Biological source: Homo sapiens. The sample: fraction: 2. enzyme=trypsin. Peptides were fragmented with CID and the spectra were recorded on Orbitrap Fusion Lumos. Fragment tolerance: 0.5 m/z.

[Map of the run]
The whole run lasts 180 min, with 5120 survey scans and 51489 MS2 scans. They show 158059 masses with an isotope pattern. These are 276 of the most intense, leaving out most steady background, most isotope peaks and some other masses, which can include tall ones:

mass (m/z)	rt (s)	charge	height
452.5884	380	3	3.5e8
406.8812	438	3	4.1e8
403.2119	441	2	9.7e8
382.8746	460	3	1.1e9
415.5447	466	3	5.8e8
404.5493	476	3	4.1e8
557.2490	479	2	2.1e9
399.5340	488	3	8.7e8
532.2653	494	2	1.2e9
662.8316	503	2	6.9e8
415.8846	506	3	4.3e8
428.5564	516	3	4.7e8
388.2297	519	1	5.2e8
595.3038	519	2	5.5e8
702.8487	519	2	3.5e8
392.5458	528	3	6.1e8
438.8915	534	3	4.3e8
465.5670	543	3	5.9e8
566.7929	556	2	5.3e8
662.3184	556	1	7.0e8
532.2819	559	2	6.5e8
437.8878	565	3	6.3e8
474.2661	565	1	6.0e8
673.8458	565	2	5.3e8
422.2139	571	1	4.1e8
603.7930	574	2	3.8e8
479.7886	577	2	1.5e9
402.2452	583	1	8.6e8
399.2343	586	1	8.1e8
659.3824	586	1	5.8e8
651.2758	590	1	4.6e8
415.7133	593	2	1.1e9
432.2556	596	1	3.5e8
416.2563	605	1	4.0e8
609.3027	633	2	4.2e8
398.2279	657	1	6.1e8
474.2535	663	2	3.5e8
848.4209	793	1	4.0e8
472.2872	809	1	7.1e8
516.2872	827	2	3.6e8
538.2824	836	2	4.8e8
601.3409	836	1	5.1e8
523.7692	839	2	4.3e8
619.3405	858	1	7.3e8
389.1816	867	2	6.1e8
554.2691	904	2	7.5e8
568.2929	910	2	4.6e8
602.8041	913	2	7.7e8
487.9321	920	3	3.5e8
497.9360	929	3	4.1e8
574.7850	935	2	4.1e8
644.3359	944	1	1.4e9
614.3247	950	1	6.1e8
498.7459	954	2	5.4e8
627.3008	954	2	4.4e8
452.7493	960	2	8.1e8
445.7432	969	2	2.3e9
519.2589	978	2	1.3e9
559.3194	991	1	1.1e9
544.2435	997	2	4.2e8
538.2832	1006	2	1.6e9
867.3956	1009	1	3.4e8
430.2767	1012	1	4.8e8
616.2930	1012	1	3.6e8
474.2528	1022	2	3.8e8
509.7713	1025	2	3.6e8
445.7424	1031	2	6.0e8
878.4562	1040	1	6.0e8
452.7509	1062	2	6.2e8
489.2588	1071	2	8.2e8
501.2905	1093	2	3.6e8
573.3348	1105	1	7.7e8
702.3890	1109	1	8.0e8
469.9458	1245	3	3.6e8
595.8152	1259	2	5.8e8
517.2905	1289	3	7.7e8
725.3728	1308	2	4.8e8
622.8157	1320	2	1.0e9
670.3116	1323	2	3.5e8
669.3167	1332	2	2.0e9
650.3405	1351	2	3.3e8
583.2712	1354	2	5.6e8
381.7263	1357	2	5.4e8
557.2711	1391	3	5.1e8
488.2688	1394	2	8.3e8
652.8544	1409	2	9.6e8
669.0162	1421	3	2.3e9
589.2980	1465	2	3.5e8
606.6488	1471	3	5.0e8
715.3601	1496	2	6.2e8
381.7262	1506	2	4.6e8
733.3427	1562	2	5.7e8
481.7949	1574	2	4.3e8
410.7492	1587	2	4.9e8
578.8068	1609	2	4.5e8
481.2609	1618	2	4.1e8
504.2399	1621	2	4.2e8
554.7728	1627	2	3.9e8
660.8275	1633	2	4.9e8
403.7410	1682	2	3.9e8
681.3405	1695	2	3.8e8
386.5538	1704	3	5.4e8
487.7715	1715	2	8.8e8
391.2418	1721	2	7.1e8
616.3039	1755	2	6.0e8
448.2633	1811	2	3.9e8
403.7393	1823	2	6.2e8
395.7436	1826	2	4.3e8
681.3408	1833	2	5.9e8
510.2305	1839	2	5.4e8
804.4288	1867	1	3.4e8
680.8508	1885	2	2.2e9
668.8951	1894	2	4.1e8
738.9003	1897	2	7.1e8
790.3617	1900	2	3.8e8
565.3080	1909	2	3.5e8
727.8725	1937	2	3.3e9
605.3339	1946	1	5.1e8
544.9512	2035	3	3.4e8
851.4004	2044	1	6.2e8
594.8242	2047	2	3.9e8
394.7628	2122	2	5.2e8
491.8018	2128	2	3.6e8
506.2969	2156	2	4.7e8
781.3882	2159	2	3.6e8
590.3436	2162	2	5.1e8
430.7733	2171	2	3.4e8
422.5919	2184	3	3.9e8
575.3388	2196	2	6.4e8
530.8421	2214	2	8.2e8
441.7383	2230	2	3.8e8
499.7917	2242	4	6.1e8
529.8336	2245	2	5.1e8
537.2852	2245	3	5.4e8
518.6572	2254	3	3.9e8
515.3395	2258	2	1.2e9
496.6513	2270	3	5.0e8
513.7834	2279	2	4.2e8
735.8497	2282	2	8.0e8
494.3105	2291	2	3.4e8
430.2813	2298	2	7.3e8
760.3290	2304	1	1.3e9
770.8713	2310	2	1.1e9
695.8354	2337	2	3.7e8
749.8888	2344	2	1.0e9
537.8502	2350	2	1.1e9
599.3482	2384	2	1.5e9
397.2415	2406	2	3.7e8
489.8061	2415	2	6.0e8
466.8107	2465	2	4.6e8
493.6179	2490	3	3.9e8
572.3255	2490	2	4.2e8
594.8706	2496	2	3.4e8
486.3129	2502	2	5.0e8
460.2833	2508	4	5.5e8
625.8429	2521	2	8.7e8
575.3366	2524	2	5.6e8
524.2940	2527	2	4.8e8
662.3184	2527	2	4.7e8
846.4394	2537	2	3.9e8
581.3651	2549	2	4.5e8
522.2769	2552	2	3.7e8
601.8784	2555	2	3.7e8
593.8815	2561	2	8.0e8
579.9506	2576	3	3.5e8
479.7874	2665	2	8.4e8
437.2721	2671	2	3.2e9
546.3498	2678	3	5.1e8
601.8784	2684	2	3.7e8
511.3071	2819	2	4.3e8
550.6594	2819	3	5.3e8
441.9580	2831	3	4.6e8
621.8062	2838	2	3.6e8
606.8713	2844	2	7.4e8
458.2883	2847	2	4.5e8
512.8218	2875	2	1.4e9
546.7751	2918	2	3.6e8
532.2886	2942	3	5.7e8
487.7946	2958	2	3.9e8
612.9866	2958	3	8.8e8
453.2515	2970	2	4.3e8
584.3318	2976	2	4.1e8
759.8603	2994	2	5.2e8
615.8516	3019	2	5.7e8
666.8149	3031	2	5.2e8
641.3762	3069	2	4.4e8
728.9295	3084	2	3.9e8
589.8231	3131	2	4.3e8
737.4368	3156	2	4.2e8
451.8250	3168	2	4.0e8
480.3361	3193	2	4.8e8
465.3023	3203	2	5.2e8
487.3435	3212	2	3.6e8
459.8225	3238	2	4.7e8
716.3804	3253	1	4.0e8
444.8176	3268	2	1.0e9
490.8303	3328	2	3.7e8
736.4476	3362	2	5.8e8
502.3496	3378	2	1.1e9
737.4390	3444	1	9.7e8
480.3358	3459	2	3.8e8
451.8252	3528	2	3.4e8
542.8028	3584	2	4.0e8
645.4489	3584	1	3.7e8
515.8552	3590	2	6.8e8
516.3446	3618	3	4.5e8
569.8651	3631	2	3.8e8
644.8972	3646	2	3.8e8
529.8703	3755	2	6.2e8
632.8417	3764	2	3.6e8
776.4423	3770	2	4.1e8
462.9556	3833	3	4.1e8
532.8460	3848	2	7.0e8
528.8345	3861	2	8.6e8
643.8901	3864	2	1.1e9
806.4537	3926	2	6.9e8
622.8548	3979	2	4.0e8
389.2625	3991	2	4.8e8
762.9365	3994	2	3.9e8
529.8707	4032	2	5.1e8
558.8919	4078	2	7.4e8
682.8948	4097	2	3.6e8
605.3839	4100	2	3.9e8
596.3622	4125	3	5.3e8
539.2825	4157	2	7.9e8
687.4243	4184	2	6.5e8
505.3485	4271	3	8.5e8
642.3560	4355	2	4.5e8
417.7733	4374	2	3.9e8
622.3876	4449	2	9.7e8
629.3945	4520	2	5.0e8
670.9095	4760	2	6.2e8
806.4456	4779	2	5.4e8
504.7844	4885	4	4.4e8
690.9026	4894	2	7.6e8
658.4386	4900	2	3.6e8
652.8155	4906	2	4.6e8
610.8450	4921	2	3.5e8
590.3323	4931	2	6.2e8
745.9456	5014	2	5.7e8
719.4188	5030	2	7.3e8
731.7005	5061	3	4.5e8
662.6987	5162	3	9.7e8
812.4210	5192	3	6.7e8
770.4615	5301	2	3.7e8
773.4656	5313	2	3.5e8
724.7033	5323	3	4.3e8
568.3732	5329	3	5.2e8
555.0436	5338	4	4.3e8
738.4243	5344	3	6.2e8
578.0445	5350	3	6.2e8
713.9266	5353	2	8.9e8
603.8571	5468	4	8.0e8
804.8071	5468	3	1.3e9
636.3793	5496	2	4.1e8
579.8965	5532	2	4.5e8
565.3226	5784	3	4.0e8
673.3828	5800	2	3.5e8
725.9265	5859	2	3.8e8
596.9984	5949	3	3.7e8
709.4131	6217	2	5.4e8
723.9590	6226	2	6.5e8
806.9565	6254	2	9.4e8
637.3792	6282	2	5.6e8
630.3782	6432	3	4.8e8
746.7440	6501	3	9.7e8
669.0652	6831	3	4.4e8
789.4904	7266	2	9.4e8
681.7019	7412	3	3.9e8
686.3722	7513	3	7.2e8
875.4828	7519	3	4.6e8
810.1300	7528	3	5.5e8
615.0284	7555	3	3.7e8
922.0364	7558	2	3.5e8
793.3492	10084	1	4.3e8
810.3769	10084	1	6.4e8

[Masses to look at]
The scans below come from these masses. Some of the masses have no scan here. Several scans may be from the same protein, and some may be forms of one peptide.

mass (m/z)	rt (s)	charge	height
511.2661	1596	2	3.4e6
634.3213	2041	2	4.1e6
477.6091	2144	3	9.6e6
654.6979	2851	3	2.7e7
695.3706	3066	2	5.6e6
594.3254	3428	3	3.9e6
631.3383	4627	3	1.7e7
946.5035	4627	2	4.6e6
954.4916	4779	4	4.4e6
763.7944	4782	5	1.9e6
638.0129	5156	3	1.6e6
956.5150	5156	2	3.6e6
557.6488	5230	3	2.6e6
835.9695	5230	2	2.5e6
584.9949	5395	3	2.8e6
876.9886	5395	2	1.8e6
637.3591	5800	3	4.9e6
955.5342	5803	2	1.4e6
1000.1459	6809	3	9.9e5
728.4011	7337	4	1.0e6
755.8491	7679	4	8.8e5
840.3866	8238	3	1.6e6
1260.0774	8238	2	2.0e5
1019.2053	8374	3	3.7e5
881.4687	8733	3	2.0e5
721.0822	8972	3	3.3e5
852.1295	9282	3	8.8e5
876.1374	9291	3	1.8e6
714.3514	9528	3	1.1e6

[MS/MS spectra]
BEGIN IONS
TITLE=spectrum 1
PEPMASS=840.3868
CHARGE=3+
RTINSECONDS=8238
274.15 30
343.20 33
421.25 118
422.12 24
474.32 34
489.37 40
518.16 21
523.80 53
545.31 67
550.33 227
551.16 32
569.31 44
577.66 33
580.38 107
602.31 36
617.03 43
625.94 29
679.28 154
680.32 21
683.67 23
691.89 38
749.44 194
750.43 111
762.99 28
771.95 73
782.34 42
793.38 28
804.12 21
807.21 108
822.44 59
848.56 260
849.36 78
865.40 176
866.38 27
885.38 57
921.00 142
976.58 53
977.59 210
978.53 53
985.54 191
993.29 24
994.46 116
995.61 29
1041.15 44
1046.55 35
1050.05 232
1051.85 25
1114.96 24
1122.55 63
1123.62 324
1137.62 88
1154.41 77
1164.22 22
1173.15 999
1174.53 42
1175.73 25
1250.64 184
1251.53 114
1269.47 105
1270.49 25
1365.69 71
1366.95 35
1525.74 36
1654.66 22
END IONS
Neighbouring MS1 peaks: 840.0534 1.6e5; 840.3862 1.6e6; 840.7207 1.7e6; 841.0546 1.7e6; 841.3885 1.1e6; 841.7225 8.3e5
Putative IDs:
1. (+229.16)-LMAGFVEC(+57.02)LDC(+57.02)EDAEEFVR | 99%
Annotated peaks:
274.15 y2+ +VR
421.25 y3+ +F
550.33 y4+ +E
679.28 y5+ +E
750.43 y6+ +A
865.40 y7+ +D
994.46 y8+ +E
1154.41 y9+ +C(+57.02)
577.66 y9++
1269.47 y10+ +D
691.89 y11++ +L
771.95 y12++ +C(+57.02)
343.20 b1+ +(+229.16)-L
474.32 b2+ +M
545.31 b3+ +A
602.31 b4+ +G
749.44 b5+ +F
848.56 b6+ +V
977.59 b7+ +E
1137.62 b8+ +C(+57.02)
1250.64 b9+ +L
625.94 b9++
1365.69 b10+ +D
1525.74 b11+ +C(+57.02)
885.38 b13++ +ED
921.00 b14++ +A
985.54 b15++ +E
1050.05 b16++ +E
1123.62 b17++ +F
1173.15 b18++ +V
617.03 b9-H2O++
1041.15 b16-H2O++
1164.22 b18-H2O++
422.12 y3+ isotope
551.16 y4+ isotope
680.32 y5+ isotope
849.36 b6+ isotope
866.38 y7+ isotope
978.53 b7+ isotope
995.61 y8+ isotope
1251.53 b9+ isotope
1270.49 y10+ isotope

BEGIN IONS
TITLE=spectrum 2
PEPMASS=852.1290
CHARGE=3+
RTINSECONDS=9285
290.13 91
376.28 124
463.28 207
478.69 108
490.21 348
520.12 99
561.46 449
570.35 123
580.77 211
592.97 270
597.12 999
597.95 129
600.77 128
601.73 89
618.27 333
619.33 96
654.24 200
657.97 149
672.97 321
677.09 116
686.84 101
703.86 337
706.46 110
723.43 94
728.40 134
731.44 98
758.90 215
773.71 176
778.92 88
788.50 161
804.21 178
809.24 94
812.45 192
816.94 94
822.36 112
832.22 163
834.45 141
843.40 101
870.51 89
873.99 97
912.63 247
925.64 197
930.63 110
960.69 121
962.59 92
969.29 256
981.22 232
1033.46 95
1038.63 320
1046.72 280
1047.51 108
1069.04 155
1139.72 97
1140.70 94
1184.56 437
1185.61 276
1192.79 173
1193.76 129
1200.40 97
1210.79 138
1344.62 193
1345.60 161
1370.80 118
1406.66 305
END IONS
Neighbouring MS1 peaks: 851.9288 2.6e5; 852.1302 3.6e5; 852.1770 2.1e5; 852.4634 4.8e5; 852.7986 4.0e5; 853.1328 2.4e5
Putative IDs:
1. (+229.16)-QLVEIILTAC(+57.02)PQDLIQAEDR | 99%
Annotated peaks:
290.13 y2+ +DR
490.21 y4+ +AE
618.27 y5+ +Q
731.44 y6+ +I
1184.56 y10+
592.97 y10++
1344.62 y11+ +C(+57.02)
672.97 y11++
758.90 y13++ +TA
570.35 b3+ +(+229.16)-QLV
812.45 b5+ +EI
925.64 b6+ +I
1038.63 b7+ +L
1139.72 b8+ +T
1210.79 b9+ +A
1370.80 b10+ +C(+57.02)
912.63 b14++
969.29 b15++ +I
1192.79 b9-H2O+
677.09 b10-H2O++
619.33 y5+ isotope
1185.61 y10+ isotope
1345.60 y11+ isotope

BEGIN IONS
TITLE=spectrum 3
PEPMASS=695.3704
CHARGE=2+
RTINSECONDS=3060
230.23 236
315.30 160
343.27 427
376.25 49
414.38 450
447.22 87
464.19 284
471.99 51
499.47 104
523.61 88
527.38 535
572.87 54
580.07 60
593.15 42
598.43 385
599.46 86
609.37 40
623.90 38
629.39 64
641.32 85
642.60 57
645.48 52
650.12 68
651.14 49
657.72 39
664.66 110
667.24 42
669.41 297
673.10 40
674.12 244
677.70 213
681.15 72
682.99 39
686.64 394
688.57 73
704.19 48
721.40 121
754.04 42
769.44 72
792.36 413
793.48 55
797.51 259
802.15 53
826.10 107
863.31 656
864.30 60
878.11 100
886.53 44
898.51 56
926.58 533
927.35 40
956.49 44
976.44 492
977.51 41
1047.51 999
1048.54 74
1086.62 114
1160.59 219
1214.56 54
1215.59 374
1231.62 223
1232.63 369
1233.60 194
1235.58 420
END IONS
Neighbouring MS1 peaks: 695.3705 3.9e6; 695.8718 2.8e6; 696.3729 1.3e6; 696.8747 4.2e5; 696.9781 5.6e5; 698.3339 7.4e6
Putative IDs:
1. (+229.16)-LALAAQEC(+57.02)ER | 99%
Annotated peaks:
464.19 y3+ +C(+57.02)ER
593.15 y4+ +E
721.40 y5+ +Q
792.36 y6+ +A
863.31 y7+ +A
976.44 y8+ +L
1047.51 y9+ +A
343.27 b1+ +(+229.16)-L
414.38 b2+ +A
527.38 b3+ +L
598.43 b4+ +A
669.41 b5+ +A
797.51 b6+ +Q
926.58 b7+ +E
1086.62 b8+ +C(+57.02)
1215.59 b9+ +E
447.22 y3-NH3+
704.19 y5-NH3+
315.30 a1+
499.47 a3+
769.44 a6+
898.51 a7+
686.64 prec-H2O++
599.46 b4+ isotope
793.48 y6+ isotope
864.30 y7+ isotope
977.51 y8+ isotope
1048.54 y9+ isotope

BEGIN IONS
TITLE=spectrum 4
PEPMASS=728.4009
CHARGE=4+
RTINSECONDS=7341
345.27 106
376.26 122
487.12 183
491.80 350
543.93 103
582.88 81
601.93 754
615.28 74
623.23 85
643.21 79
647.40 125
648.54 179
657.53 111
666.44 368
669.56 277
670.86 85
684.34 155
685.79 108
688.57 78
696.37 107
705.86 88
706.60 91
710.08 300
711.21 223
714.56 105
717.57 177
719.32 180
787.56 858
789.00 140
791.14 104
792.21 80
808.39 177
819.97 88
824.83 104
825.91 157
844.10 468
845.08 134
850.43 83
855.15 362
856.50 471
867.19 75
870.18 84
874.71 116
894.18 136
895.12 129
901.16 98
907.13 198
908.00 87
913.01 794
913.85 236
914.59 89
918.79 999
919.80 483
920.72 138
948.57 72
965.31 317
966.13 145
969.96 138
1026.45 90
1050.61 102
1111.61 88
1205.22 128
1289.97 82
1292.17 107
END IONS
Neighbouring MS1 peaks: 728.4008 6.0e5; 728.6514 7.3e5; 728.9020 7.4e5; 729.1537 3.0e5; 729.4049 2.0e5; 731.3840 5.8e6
Putative IDs:
1. (+229.16)-DGK(+229.16)TLNDELEIIEGMK(+229.16)FDR | 99%
Annotated peaks:
491.80 y6++
1111.61 y7+ +E
669.56 y9++ +II
855.15 y12++ +ELE
969.96 y14++ +ND
1026.45 y15++ +L
856.50 y18+++ +GK(+229.16)T
345.27 b1+ +(+229.16)-D
601.93 b7++
666.44 b8++ +E
787.56 b10++ +LE
844.10 b11++ +I
965.31 b13++ +IE
874.71 b17+++

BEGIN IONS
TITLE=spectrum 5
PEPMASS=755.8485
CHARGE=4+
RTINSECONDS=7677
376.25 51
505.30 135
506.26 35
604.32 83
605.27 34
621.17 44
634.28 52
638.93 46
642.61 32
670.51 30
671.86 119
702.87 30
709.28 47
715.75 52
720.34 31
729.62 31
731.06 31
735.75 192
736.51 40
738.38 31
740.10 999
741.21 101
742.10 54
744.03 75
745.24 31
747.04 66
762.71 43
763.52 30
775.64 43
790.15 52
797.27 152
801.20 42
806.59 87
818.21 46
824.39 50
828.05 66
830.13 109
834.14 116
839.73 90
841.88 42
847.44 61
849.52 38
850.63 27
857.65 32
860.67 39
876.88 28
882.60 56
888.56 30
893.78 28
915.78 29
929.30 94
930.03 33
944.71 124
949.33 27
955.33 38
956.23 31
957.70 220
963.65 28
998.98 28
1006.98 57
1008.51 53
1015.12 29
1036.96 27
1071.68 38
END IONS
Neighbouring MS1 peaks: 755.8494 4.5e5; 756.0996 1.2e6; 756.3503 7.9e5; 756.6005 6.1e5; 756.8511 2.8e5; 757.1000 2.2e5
Putative IDs:
1. (+229.16)-IM(+15.99)QSSSEVGYDAMAGDFVNMVEK(+229.16) with a calcium ion in place of two protons (+37.947 Da); the site is not settled | 85%
Annotated peaks:
376.25 y1+ +K(+229.16)
505.30 y2+ +E
604.32 y3+ +V
849.52 y5+ +NM
735.75 y11++
847.44 y13++ +D(+37.95)A
929.30 y14++ +Y
957.70 y15++ +G
1006.98 y16++ +V
1008.51 b7+
506.26 y2+ isotope
605.27 y3+ isotope

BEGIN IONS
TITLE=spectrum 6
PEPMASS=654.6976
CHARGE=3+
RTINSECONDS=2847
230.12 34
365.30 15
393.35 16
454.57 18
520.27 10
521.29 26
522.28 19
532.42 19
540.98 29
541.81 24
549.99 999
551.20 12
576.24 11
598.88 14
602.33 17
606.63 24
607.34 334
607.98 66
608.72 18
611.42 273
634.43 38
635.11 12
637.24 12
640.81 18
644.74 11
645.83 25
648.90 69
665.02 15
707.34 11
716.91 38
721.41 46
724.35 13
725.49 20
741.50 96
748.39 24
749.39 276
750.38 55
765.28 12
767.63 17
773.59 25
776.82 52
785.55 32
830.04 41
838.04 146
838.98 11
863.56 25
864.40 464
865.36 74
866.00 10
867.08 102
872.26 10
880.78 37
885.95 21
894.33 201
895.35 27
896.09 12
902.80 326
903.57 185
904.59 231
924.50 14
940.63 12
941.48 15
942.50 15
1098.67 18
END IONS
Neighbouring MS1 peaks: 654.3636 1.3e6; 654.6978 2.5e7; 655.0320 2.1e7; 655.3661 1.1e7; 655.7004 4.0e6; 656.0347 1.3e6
Putative IDs:
1. (+229.16)-YQIDDK(+229.16)PNNQIR | 99%
Annotated peaks:
741.50 y6+
549.99 y7++ +K(+229.16)
607.34 y8++ +D
785.55 y11++ +QID
521.29 b2+ +(+229.16)-YQ
634.43 b3+ +I
749.39 b4+ +D
864.40 b5+ +D
611.42 b6++ +K(+229.16)
716.91 b8++ +PN
838.04 b10++ +NQ
894.33 b11++ +I
648.90 prec-H2O+++
750.38 b4+ isotope
865.36 b5+ isotope

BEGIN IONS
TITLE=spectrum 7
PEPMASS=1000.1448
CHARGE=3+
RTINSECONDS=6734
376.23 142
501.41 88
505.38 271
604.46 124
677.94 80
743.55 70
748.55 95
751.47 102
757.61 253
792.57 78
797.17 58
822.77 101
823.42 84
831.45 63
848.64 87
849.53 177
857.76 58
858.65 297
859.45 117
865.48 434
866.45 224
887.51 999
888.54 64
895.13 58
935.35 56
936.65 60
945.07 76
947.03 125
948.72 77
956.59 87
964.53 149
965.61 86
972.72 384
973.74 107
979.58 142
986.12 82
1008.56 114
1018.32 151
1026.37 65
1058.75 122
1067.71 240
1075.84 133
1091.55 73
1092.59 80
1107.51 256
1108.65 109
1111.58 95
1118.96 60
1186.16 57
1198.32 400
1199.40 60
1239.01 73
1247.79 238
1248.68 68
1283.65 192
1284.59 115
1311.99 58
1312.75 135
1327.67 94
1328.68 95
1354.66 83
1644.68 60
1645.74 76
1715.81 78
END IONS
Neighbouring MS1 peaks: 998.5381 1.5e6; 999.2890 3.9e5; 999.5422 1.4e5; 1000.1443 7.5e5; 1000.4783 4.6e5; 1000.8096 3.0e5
Relative to scan 5, this peptide measures about 21.95 Da lighter. Shared peaks include scan 5's b7+, y1+, y2+ and y3+.
Putative IDs:
1. (+229.16)-IM(+15.99)QSSSEVGYDAMAGDFVNM(+15.99)VEK(+229.16) | 99%
Annotated peaks:
376.23 y1+ +K(+229.16)
505.38 y2+ +E
604.46 y3+ +V
751.47 y4+ +M(+15.99)
865.48 y5+ +N
964.53 y6+ +V
1111.58 y7+ +F
1283.65 y9+ +GD
1354.66 y10+ +A
677.94 y10++
743.55 y11++ +M
1328.68 y22++
792.57 b5+
1008.56 b7+ +SE
1107.51 b8+ +V
1327.67 b10+ +GY
757.61 b12++ +DA
1644.68 b13+ +M
822.77 b13++
1715.81 b14+ +A
858.65 b14++
1018.32 b17++ +GDF
1067.71 b18++ +V
1198.32 b20++ +NM(+15.99)
1247.79 b21++ +V
1311.99 b22++ +E
748.55 b12-H2O++
849.53 b14-H2O++
935.35 b16-H2O++
1058.75 b18-H2O++
866.45 y5+ isotope
965.61 y6+ isotope
1108.65 b8+ isotope
1284.59 y9+ isotope
1645.74 b13+ isotope

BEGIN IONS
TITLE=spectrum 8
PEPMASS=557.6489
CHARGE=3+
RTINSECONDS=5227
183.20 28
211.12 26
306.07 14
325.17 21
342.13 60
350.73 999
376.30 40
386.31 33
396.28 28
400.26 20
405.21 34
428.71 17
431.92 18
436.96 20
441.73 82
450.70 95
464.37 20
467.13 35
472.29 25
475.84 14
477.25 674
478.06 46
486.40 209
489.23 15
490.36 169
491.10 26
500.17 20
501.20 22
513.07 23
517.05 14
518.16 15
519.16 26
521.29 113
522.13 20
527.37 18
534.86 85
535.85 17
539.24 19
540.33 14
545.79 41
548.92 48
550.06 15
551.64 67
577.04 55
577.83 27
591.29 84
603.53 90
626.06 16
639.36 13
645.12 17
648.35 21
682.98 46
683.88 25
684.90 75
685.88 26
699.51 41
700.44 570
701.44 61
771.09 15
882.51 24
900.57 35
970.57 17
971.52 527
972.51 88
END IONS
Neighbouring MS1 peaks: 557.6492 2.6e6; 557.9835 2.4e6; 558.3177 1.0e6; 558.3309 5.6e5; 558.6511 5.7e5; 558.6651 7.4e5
Putative IDs:
1. (+229.16)-YVFC(+57.02)TAPINK(+229.16) | 99%
Annotated peaks:
376.30 y1+ +K(+229.16)
490.36 y2+ +N
603.53 y3+ +I
700.44 y4+ +P
350.73 y4++
386.31 y5++ +A
436.96 y6++ +T
900.57 b5+
450.70 b5++
971.52 b6+ +A
486.40 b6++
534.86 b7++ +P
591.29 b8++ +I
648.35 b9++ +N
472.29 y2-H2O+
882.51 b5-H2O+
441.73 b5-H2O++
477.25 b6-H2O++
701.44 y4+ isotope
972.51 b6+ isotope

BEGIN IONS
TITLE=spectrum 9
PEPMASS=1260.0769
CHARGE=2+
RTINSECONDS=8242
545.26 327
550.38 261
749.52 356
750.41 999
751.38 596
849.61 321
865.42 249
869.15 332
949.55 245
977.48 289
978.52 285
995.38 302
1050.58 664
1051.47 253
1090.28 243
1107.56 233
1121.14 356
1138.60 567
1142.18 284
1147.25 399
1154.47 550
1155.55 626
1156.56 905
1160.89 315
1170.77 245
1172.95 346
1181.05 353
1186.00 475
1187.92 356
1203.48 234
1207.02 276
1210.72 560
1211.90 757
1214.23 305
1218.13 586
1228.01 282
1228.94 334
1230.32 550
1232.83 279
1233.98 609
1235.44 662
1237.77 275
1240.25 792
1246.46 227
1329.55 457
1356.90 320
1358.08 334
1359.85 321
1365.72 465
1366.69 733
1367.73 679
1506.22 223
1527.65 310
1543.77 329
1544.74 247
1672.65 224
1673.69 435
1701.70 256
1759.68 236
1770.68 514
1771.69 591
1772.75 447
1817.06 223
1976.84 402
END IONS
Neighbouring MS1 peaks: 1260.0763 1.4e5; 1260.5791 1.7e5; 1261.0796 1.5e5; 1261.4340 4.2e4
Same neutral mass as scan 1, in a different charge state and at about the same time. Recurring here: scan 1's b3+, b5+, b7+, b10+, y4+, y6+, y7+ and y9+.
Putative IDs:
1. (+229.16)-LMAGFVEC(+57.02)LDC(+57.02)EDAEEFVR | 90%
Annotated peaks:
550.38 y4+
750.41 y6+ +AE
865.42 y7+ +D
1154.47 y9+ +C(+57.02)E
1770.68 y14+
545.26 b3+ +(+229.16)-LMA
749.52 b5+ +GF
977.48 b7+ +VE
1365.72 b10+ +C(+57.02)LD
1232.83 b9-H2O+
949.55 a7+
751.38 y6+ isotope
1771.69 y14+ isotope

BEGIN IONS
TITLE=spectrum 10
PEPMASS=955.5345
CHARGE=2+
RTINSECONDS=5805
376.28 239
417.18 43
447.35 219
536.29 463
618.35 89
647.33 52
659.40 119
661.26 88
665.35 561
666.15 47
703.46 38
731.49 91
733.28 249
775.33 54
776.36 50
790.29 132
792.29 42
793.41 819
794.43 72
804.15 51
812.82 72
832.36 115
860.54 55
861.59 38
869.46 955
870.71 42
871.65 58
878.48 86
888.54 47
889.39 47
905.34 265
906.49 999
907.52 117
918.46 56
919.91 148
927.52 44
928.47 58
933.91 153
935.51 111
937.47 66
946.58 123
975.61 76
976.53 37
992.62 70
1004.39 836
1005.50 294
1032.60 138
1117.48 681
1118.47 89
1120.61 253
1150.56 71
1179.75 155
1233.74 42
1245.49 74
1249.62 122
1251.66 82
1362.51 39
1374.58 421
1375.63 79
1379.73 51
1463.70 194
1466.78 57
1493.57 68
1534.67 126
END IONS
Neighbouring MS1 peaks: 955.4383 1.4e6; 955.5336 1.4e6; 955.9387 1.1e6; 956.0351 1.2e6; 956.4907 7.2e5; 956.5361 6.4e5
Putative IDs:
1. (+229.16)-TISSLFGGGTTPDAK(+229.16) | 99%
Annotated peaks:
376.28 y1+ +K(+229.16)
447.35 y2+ +A
659.40 y4+ +PD
918.46 y7+ +GTT
975.61 y8+ +G
1032.60 y9+ +G
1179.75 y10+ +F
1379.73 y12+ +SL
1466.78 y13+ +S
790.29 y14++ +I
618.35 b4+
731.49 b5+ +L
878.48 b6+ +F
935.51 b7+ +G
992.62 b8+ +G
1150.56 b10+ +GT
1251.66 b11+ +T
1463.70 b13+ +PD
1534.67 b14+ +A
860.54 b6-H2O+
1233.74 b11-H2O+
703.46 a5+
946.58 prec-H2O++
976.53 y8+ isotope

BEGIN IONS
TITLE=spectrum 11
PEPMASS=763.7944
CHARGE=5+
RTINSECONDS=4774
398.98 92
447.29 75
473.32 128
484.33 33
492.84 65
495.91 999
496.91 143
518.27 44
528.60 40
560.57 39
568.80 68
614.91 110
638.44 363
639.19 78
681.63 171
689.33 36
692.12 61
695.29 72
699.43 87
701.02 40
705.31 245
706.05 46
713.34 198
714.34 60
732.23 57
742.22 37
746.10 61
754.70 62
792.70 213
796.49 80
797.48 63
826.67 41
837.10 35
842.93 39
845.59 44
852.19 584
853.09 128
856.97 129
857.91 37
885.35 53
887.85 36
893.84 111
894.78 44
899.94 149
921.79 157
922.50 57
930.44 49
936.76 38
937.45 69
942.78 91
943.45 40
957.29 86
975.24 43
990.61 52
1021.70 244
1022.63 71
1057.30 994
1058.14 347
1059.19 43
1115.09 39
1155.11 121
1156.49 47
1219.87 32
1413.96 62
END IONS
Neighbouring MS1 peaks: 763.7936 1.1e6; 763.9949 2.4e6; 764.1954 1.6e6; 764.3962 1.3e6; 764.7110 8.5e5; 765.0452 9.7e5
Putative IDs:
1. (+229.16)-DEPGEQVELK(+229.16)EEAEAPVEDGSQPPPPEPK(+229.16) | 99%
Annotated peaks:
473.32 y2+ +PK(+229.16)
699.43 y4+ +PE
796.49 y5+ +P
398.98 y5++
447.29 y6++ +P
990.61 y7+ +P
495.91 y7++
689.33 y11++
852.19 y14++ +PVE
885.35 b6+
792.70 b10++
856.97 b11++ +E
921.79 b12++ +E
957.29 b13++ +A
1021.70 b14++ +E
1057.30 b15++ +A
1155.11 b17++ +PV
1219.87 b18++ +E

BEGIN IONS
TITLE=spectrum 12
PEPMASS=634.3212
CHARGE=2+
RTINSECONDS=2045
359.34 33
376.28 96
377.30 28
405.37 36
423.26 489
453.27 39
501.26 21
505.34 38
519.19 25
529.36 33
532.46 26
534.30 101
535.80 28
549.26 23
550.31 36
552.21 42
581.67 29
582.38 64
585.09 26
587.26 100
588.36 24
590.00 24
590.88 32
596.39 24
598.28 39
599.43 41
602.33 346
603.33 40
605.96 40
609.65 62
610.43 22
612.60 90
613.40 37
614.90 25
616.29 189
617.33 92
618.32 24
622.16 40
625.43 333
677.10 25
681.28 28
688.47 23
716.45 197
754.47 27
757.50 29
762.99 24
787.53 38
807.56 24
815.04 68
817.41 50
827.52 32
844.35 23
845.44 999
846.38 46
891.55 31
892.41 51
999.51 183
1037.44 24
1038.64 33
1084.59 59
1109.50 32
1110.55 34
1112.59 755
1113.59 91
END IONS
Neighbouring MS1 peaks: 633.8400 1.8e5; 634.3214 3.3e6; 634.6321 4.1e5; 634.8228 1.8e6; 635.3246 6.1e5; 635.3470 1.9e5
Putative IDs:
1. (+229.16)-EVEEEPGIH | 99%
Annotated peaks:
423.26 y4+
552.21 y5+ +E
681.28 y6+ +E
359.34 b1+ +(+229.16)-E
587.26 b3+ +VE
716.45 b4+ +E
845.44 b5+ +E
999.51 b7+ +PG
1112.59 b8+ +I
534.30 y5-H2O+
817.41 a5+
1084.59 a8+
625.43 prec-H2O++
588.36 b3+ isotope
846.38 b5+ isotope
1113.59 b8+ isotope

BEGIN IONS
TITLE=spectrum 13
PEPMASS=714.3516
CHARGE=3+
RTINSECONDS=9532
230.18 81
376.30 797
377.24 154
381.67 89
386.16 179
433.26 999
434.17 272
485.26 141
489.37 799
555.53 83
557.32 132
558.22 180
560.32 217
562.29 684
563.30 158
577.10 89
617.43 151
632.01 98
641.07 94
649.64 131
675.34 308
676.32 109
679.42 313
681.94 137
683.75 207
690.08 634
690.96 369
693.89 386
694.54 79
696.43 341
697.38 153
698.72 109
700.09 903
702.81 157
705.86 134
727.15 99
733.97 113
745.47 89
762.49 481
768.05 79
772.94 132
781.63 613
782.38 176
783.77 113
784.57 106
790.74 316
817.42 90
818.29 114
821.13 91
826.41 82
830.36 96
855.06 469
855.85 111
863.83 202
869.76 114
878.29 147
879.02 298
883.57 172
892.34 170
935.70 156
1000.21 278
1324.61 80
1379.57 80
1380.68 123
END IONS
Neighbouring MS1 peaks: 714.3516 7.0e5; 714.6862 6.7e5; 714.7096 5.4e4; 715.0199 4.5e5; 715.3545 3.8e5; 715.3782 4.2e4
Putative IDs: not identified

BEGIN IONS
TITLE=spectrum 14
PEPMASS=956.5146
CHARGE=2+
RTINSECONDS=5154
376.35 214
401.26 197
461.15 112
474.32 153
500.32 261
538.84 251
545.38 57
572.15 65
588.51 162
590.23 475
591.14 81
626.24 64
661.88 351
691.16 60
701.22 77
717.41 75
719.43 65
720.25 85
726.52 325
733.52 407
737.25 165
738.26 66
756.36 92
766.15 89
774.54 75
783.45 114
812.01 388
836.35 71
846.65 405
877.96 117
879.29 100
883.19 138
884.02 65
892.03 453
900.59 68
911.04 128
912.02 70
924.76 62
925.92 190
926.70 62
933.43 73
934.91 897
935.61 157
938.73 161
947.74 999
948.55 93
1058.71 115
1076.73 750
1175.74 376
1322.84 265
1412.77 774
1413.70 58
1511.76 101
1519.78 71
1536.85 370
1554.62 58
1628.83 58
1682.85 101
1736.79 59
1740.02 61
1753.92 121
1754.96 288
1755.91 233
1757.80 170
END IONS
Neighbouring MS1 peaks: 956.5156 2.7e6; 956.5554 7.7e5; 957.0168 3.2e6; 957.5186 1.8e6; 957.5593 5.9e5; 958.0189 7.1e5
Putative IDs:
1. (+42.01)-SC(+57.02)GNEFVETLK(+229.16)K(+229.16) | 99%
Annotated peaks:
376.35 y1+ +K(+229.16)
733.52 y2+ +K(+229.16)
846.65 y3+ +L
1076.73 y5+ +ET
1175.74 y6+ +V
588.51 y6++
1322.84 y7+ +F
661.88 y7++
726.52 y8++ +E
783.45 y9++ +N
812.01 y10++ +G
892.03 y11++ +C(+57.02)
461.15 b4+
590.23 b5+ +E
737.25 b6+ +F
836.35 b7+ +V
1536.85 b11+
1058.71 y5-H2O+
717.41 y8-H2O++
774.54 y9-H2O++
883.19 y11-H2O++
572.15 b5-H2O+
720.25 b6-NH3+
1519.78 b11-NH3+
591.14 b5+ isotope
738.26 b6+ isotope

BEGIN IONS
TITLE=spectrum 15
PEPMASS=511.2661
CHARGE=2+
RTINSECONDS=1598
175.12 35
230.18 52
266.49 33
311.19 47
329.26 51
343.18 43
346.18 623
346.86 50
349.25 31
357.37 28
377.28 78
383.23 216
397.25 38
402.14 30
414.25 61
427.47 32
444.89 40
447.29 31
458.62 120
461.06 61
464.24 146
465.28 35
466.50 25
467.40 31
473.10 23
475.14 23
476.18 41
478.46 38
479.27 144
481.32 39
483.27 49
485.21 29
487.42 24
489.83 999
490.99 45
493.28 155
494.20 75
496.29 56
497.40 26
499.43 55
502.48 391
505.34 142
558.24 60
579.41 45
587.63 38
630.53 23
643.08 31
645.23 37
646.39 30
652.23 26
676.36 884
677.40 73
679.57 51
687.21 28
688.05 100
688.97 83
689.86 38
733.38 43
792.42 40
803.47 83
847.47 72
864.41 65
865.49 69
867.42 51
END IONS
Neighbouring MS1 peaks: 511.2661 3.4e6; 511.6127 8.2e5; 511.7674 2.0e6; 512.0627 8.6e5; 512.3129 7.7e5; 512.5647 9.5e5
Putative IDs:
1. (+229.16)-FSPDGNR | 99%
Annotated peaks:
175.12 y1+ +R
346.18 y3+ +GN
558.24 y5+ +PD
645.23 y6+ +S
377.28 b1+ +(+229.16)-F
464.24 b2+ +S
676.36 b4+ +PD
733.38 b5+ +G
847.47 b6+ +N
349.25 a1+
502.48 prec-H2O++
465.28 b2+ isotope
677.40 b4+ isotope

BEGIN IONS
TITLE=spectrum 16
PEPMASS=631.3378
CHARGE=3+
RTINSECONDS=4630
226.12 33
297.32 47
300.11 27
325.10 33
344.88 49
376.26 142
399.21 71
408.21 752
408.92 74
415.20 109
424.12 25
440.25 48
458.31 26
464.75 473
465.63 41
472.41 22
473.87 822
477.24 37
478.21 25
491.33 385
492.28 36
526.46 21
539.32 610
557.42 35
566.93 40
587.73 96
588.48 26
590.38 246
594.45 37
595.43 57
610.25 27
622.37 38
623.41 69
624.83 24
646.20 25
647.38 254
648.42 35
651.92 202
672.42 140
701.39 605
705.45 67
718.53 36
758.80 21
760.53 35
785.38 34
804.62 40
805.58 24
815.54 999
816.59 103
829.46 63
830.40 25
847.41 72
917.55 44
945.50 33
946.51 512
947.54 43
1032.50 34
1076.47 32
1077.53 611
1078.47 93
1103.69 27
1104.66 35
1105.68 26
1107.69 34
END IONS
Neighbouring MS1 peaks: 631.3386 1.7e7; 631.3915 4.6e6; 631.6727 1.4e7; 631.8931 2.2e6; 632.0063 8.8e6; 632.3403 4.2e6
Putative IDs:
1. (+229.16)-ELC(+57.02)QSVMPAGVDK(+229.16) | 99%
Annotated peaks:
376.26 y1+ +K(+229.16)
491.33 y2+ +D
590.38 y3+ +V
647.38 y4+ +G
718.53 y5+ +A
815.54 y6+ +P
408.21 y6++
566.93 y9++ +SVM
472.41 b2+ +(+229.16)-EL
760.53 b4+ +C(+57.02)Q
847.41 b5+ +S
1077.53 b7+ +VM
539.32 b7++
587.73 b8++ +P
623.41 b9++ +A
651.92 b10++ +G
701.39 b11++ +V
829.46 b5-H2O+
464.75 b6-H2O++ or y7-H2O++
473.87 b6++ or y7++
946.51 y7+ or b6+
492.28 y2+ isotope
648.42 y4+ isotope
816.59 y6+ isotope
1078.47 b7+ isotope

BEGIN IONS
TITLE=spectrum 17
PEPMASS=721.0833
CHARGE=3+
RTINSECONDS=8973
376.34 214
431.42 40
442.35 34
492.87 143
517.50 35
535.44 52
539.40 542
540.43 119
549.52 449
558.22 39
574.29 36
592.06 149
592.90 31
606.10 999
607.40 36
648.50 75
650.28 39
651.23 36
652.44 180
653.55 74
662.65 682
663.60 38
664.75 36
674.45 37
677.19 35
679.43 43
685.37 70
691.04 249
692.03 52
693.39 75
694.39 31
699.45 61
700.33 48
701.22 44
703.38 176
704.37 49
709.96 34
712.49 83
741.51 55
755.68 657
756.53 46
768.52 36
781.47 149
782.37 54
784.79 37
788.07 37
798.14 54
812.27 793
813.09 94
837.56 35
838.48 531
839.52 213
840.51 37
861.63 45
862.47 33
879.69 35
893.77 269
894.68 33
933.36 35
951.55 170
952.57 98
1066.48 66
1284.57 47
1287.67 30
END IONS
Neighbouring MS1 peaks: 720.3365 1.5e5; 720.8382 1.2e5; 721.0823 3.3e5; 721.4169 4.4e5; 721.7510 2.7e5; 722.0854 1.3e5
Putative IDs:
1. (+229.16)-DLEHLM(+15.99)LLIGELYK(+229.16) | 99%
Annotated peaks:
376.34 y1+ +K(+229.16)
539.40 y2+ +Y
652.44 y3+ +L
781.47 y4+ +E
838.48 y5+ +G
951.55 y6+ +I
788.07 y11++
837.56 b5+
492.87 b6++ +M(+15.99)
549.52 b7++ +L
606.10 b8++ +L
691.04 b10++ +IG
755.68 b11++ +E
812.27 b12++ +L
893.77 b13++ +Y
662.65 b9++ or y9++
540.43 y2+ isotope
653.55 y3+ isotope
782.37 y4+ isotope
839.52 y5+ isotope
952.57 y6+ isotope

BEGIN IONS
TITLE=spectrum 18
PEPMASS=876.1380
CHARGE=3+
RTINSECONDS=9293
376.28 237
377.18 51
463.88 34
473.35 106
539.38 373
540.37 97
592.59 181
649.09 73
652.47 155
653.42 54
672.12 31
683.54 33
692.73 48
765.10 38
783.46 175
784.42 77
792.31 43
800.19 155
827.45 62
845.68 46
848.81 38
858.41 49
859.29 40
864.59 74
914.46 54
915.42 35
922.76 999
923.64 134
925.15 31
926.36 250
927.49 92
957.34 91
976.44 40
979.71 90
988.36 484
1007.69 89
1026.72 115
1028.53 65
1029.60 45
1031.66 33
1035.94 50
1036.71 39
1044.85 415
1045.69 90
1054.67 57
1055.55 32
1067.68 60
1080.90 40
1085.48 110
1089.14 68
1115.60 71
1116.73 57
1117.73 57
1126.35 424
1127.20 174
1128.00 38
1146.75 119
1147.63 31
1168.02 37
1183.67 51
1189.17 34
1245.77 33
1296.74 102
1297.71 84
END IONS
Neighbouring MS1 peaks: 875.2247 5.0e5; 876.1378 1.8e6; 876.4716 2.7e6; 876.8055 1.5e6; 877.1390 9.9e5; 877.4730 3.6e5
Putative IDs:
1. (+229.16)-QLENLVQELSQSNMMLYK(+229.16) | 99%
Annotated peaks:
376.28 y1+ +K(+229.16)
539.38 y2+ +Y
652.47 y3+ +L
783.46 y4+ +M
914.46 y5+ +M
1028.53 y6+ +N
1115.60 y7+ +S
957.34 y14++
827.45 b5+
1054.67 b7+ +VQ
1183.67 b8+ +E
592.59 b8++
1296.74 b9+ +L
800.19 b12++ +SQS
922.76 b14++ +NM
988.36 b15++ +M
1044.85 b16++ +L
1126.35 b17++ +Y
377.18 y1+ isotope
540.37 y2+ isotope
653.42 y3+ isotope
784.42 y4+ isotope
915.42 y5+ isotope
1029.60 y6+ isotope
1055.55 b7+ isotope
1116.73 y7+ isotope
1297.71 b9+ isotope

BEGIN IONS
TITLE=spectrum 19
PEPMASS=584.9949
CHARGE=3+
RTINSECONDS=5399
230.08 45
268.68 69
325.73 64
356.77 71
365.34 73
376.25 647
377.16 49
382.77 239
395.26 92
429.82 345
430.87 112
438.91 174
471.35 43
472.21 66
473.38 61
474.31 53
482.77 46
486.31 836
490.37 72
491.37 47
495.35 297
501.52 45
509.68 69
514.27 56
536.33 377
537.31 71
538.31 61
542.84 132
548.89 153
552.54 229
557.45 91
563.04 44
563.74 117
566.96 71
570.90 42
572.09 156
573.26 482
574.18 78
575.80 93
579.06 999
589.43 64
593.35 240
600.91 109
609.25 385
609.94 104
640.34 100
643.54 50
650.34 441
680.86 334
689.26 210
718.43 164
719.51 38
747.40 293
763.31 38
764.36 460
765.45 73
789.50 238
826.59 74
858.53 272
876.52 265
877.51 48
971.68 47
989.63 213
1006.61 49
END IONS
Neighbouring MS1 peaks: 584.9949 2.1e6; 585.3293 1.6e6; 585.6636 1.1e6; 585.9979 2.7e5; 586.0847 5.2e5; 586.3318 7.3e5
Putative IDs:
1. (+229.16)-IFVEASLNGGC(+57.02)K(+229.16) | 99%
Annotated peaks:
376.25 y1+ +K(+229.16)
536.33 y2+ +C(+57.02)
268.68 y2++
593.35 y3+ +G
650.34 y4+ +G
325.73 y4++
764.36 y5+ +N
382.77 y5++
482.77 y7++ +SL
490.37 b2+ +(+229.16)-IF
589.43 b3+ +V
718.43 b4+ +E
789.50 b5+ +A
395.26 b5++
876.52 b6+ +S
438.91 b6++
989.63 b7+ +L
495.35 b7++
552.54 b8++ +N
609.25 b10++ +GG
689.26 b11++ +C(+57.02)
747.40 y5-NH3+
858.53 b6-H2O+
429.82 b6-H2O++
971.68 b7-H2O+
486.31 b7-H2O++
572.09 b9-H2O++
579.06 prec-H2O+++
377.16 y1+ isotope
537.31 y2+ isotope
719.51 b4+ isotope
765.45 y5+ isotope

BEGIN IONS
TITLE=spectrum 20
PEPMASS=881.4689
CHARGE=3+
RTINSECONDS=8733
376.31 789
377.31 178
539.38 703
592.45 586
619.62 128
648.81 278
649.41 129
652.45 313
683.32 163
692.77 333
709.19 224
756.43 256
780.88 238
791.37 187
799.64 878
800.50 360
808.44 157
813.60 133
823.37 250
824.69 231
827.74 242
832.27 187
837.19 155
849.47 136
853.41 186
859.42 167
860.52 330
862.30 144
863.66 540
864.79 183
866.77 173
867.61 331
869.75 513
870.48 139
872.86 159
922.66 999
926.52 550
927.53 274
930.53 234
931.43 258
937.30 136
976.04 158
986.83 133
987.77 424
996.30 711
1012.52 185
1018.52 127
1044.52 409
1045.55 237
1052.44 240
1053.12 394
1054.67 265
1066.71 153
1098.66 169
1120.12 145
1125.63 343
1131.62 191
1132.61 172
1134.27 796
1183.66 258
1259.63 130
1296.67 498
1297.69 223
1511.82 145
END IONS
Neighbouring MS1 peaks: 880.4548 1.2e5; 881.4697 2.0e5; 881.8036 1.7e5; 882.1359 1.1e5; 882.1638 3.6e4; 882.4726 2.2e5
Against scan 18, the neutral mass is about 15.99 Da heavier. The peaks in common include that scan's b7+, b8+, b9+, b14++, y1+, y2+ and y3+. Moved by the same mass, divided by the ion's charge: scan 18's b15++ to 996.30, b16++ to 1052.44, b17++ to 1134.27, y5+ to 930.53, y6+ to 1044.52.
Putative IDs:
1. (+229.16)-QLENLVQELSQSNMM(+15.99)LYK(+229.16) | 95%
Annotated peaks:
376.31 y1+ +K(+229.16)
539.38 y2+ +Y
652.45 y3+ +L
930.53 y5+ +MM(+15.99)
1044.52 y6+ +N
1131.62 y7+ +S
1259.63 y8+ +Q
859.42 y12++
926.52 b6+
1054.67 b7+ +Q
1183.66 b8+ +E
1296.67 b9+ +L
648.81 b9++
692.77 b10++ +S
1511.82 b11+ +Q
756.43 b11++
922.66 b14++ +SNM
996.30 b15++ +M(+15.99)
1052.44 b16++ +L
1134.27 b17++ +Y
799.64 y4+ or b12++
377.31 y1+ isotope
927.53 b6+ isotope
1045.55 y6+ isotope
1132.61 y7+ isotope
1297.69 b9+ isotope

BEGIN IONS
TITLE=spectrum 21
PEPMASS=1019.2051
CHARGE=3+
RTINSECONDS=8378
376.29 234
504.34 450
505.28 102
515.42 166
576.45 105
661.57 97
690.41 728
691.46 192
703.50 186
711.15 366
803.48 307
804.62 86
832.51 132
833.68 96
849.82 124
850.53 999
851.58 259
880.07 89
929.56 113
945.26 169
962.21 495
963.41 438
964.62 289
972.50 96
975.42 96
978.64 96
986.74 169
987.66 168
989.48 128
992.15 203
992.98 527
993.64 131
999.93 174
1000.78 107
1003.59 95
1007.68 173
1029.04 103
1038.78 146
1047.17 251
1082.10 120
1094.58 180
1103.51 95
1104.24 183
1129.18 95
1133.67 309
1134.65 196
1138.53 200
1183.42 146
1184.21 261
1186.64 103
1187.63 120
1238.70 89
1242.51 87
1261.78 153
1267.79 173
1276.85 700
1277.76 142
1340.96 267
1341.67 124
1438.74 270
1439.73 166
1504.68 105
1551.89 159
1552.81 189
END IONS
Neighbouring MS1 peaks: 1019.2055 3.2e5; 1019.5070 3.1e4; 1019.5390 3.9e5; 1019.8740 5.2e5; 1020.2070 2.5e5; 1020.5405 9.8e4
Putative IDs:
1. (+229.16)-SVVSTFPM(+15.99)GSTVLDQQLGC(+57.02)LWQK(+229.16) | 98%
Annotated peaks:
376.29 y1+ +K(+229.16)
504.34 y2+ +Q
690.41 y3+ +W
803.48 y4+ +L
1133.67 y7+ +LGC(+57.02)
1261.78 y8+ +Q
1504.68 y10+ +DQ
1103.51 y17++
515.42 b3+ +(+229.16)-SVV
703.50 b5+ +ST
850.53 b6+ +F
1094.58 b8+ +PM(+15.99)
1238.70 b10+ +GS
1438.74 b12+ +TV
1551.89 b13+ +L
962.21 b16++ +DQQ
1047.17 b18++ +LG
1276.85 b21++ +C(+57.02)LW
1340.96 b22++ +Q
832.51 b6-H2O+
929.56 b7-H2O+
661.57 b11-H2O++
711.15 b12-H2O++
1267.79 b21-H2O++
505.28 y2+ isotope
691.46 y3+ isotope
804.62 y4+ isotope
851.58 b6+ isotope
1134.65 y7+ isotope
1439.73 b12+ isotope
1552.81 b13+ isotope

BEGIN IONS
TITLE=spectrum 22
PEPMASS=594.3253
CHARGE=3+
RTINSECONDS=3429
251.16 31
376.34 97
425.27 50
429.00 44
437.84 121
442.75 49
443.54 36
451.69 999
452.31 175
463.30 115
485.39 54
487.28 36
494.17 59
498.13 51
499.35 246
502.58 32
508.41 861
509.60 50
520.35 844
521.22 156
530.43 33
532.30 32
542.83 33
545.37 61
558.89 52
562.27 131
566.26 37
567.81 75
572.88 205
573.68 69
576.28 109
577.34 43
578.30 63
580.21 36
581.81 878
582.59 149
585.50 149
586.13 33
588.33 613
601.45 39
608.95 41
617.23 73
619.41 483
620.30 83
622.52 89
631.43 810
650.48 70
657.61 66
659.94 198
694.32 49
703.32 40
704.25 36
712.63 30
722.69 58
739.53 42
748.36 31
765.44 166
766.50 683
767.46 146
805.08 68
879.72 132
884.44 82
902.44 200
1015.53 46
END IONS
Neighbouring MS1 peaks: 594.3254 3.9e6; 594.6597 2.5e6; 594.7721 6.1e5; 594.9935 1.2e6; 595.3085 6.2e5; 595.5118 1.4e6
Putative IDs:
1. (+229.16)-QYEN(+0.98)HIFVGSK(+229.16) | 98%
Annotated peaks:
376.34 y1+ +K(+229.16)
463.30 y2+ +S
520.35 y3+ +G
619.41 y4+ +V
766.50 y5+ +F
566.26 y8++ +N(+0.98)HI
712.63 y10++ +YE
650.48 b3+ +(+229.16)-QYE
765.44 b4+ +N(+0.98)
902.44 b5+ +H
451.69 b5++
1015.53 b6+ +I
508.41 b6++
581.81 b7++ +F
659.94 b9++ +VG
601.45 y4-H2O+
748.36 b4-NH3+
884.44 b5-H2O+
499.35 b6-H2O++
572.88 b7-H2O++
622.52 b8-H2O++ or y9-NH3++
588.33 prec-H2O+++
620.30 y4+ isotope
767.46 y5+ isotope

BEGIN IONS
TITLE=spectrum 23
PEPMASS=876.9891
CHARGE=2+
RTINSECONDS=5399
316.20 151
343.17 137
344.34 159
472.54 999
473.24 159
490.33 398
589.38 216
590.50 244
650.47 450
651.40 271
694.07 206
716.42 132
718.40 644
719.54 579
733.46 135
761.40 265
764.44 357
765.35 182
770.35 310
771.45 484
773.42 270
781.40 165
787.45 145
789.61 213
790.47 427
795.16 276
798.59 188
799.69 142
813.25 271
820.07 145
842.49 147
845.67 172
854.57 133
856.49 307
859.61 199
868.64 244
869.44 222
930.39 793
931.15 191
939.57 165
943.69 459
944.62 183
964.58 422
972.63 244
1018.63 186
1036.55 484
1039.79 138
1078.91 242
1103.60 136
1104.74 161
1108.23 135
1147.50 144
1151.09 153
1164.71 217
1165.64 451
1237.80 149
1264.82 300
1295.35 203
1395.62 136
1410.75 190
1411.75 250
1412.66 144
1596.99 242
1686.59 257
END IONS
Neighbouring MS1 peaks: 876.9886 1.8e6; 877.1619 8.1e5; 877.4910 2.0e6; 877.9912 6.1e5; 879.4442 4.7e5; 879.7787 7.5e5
The same neutral mass as scan 19, in a different charge state and at about the same time. Shared peaks include that scan's b2+, b3+, b4+, b5+, y4+ and y5+.
Putative IDs:
1. (+229.16)-IFVEASLNGGC(+57.02)K(+229.16) | 99%
Annotated peaks:
650.47 y4+
764.44 y5+ +N
964.58 y7+ +SL
1164.71 y9+ +EA
1410.75 y11+ +FV
343.17 b1+ +(+229.16)-I
490.33 b2+ +F
589.38 b3+ +V
718.40 b4+ +E
789.61 b5+ +A
1103.60 b8+ +SLN
771.45 b5-H2O+
765.35 y5+ isotope

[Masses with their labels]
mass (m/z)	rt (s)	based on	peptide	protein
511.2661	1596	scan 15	(+229.16)-FSPDGNR	WDR1
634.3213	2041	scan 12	(+229.16)-EVEEEPGIH	HYOU1
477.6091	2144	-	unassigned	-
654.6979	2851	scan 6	(+229.16)-YQIDDK(+229.16)PNNQIR	MRPS30
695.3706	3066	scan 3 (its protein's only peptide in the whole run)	(+229.16)-LALAAQEC(+57.02)ER	VARS2 (rests on one peptide)
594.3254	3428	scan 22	(+229.16)-QYEN(+0.98)HIFVGSK(+229.16)	MRPS30
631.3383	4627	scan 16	(+229.16)-ELC(+57.02)QSVMPAGVDK(+229.16)	NUP205
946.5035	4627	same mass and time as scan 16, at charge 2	(+229.16)-ELC(+57.02)QSVMPAGVDK(+229.16)	NUP205
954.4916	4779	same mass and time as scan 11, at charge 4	(+229.16)-DEPGEQVELK(+229.16)EEAEAPVEDGSQPPPPEPK(+229.16)	HYOU1
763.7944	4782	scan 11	(+229.16)-DEPGEQVELK(+229.16)EEAEAPVEDGSQPPPPEPK(+229.16)	HYOU1
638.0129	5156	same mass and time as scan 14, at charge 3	(+42.01)-SC(+57.02)GNEFVETLK(+229.16)K(+229.16)	HAUS3
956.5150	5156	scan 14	(+42.01)-SC(+57.02)GNEFVETLK(+229.16)K(+229.16)	HAUS3
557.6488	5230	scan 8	(+229.16)-YVFC(+57.02)TAPINK(+229.16)	SUPV3L1
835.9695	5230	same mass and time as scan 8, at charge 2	(+229.16)-YVFC(+57.02)TAPINK(+229.16)	SUPV3L1
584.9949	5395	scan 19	(+229.16)-IFVEASLNGGC(+57.02)K(+229.16)	GBF1
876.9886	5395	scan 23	(+229.16)-IFVEASLNGGC(+57.02)K(+229.16)	GBF1
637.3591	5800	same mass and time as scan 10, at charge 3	(+229.16)-TISSLFGGGTTPDAK(+229.16)	HYOU1
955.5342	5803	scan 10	(+229.16)-TISSLFGGGTTPDAK(+229.16)	HYOU1
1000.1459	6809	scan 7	(+229.16)-IM(+15.99)QSSSEVGYDAMAGDFVNM(+15.99)VEK(+229.16)	HSPD1
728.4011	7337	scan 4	(+229.16)-DGK(+229.16)TLNDELEIIEGMK(+229.16)FDR	HSPD1
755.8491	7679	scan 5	(+229.16)-IM(+15.99)QSSSEVGYDAMAGDFVNMVEK(+229.16) with a calcium ion in place of two protons (+37.947 Da) (unlocalised)	HSPD1
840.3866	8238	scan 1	(+229.16)-LMAGFVEC(+57.02)LDC(+57.02)EDAEEFVR	NUP205
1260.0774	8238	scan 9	(+229.16)-LMAGFVEC(+57.02)LDC(+57.02)EDAEEFVR	NUP205
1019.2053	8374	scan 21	(+229.16)-SVVSTFPM(+15.99)GSTVLDQQLGC(+57.02)LWQK(+229.16)	WDR1
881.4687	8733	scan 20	(+229.16)-QLENLVQELSQSNMM(+15.99)LYK(+229.16)	HAUS3
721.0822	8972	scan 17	(+229.16)-DLEHLM(+15.99)LLIGELYK(+229.16)	NUP205
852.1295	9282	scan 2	(+229.16)-QLVEIILTAC(+57.02)PQDLIQAEDR	NUP205
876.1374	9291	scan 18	(+229.16)-QLENLVQELSQSNMMLYK(+229.16)	HAUS3
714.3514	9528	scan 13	unassigned	-

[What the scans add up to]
- Scans 1, 2, 9, 16 and 17: 4 peptides of Nuclear pore complex protein Nup205 (NUP205, Q92621). These scans cover residues 438-451, 947-965, 1288-1307 and 1853-1865 of its 2012 residues.
- Scans 4, 5 and 7: 2 peptides of 60 kDa heat shock protein, mitochondrial (HSPD1, P10809). These scans cover residues 203-221 and 494-516 of its 573 residues.
- Scans 6 and 22: 2 peptides of Large ribosomal subunit protein mL65 (MRPS30, Q9NP92). These scans cover residues 231-242 and 277-287 of its 439 residues.
- Scans 10, 11 and 12: 3 peptides of Hypoxia up-regulated protein 1 (HYOU1, Q9Y4L1). These scans cover residues 452-460, 580-594 and 614-642 of its 999 residues.
- Scans 14, 18 and 20: 2 peptides of HAUS augmin-like complex subunit 3 (HAUS3, Q68CZ6). These scans cover residues 2-13 and 404-421 of its 603 residues.
- Scans 15 and 21: 2 peptides of WD repeat-containing protein 1 (WDR1, O75083). These scans cover residues 197-203 and 267-289 of its 606 residues.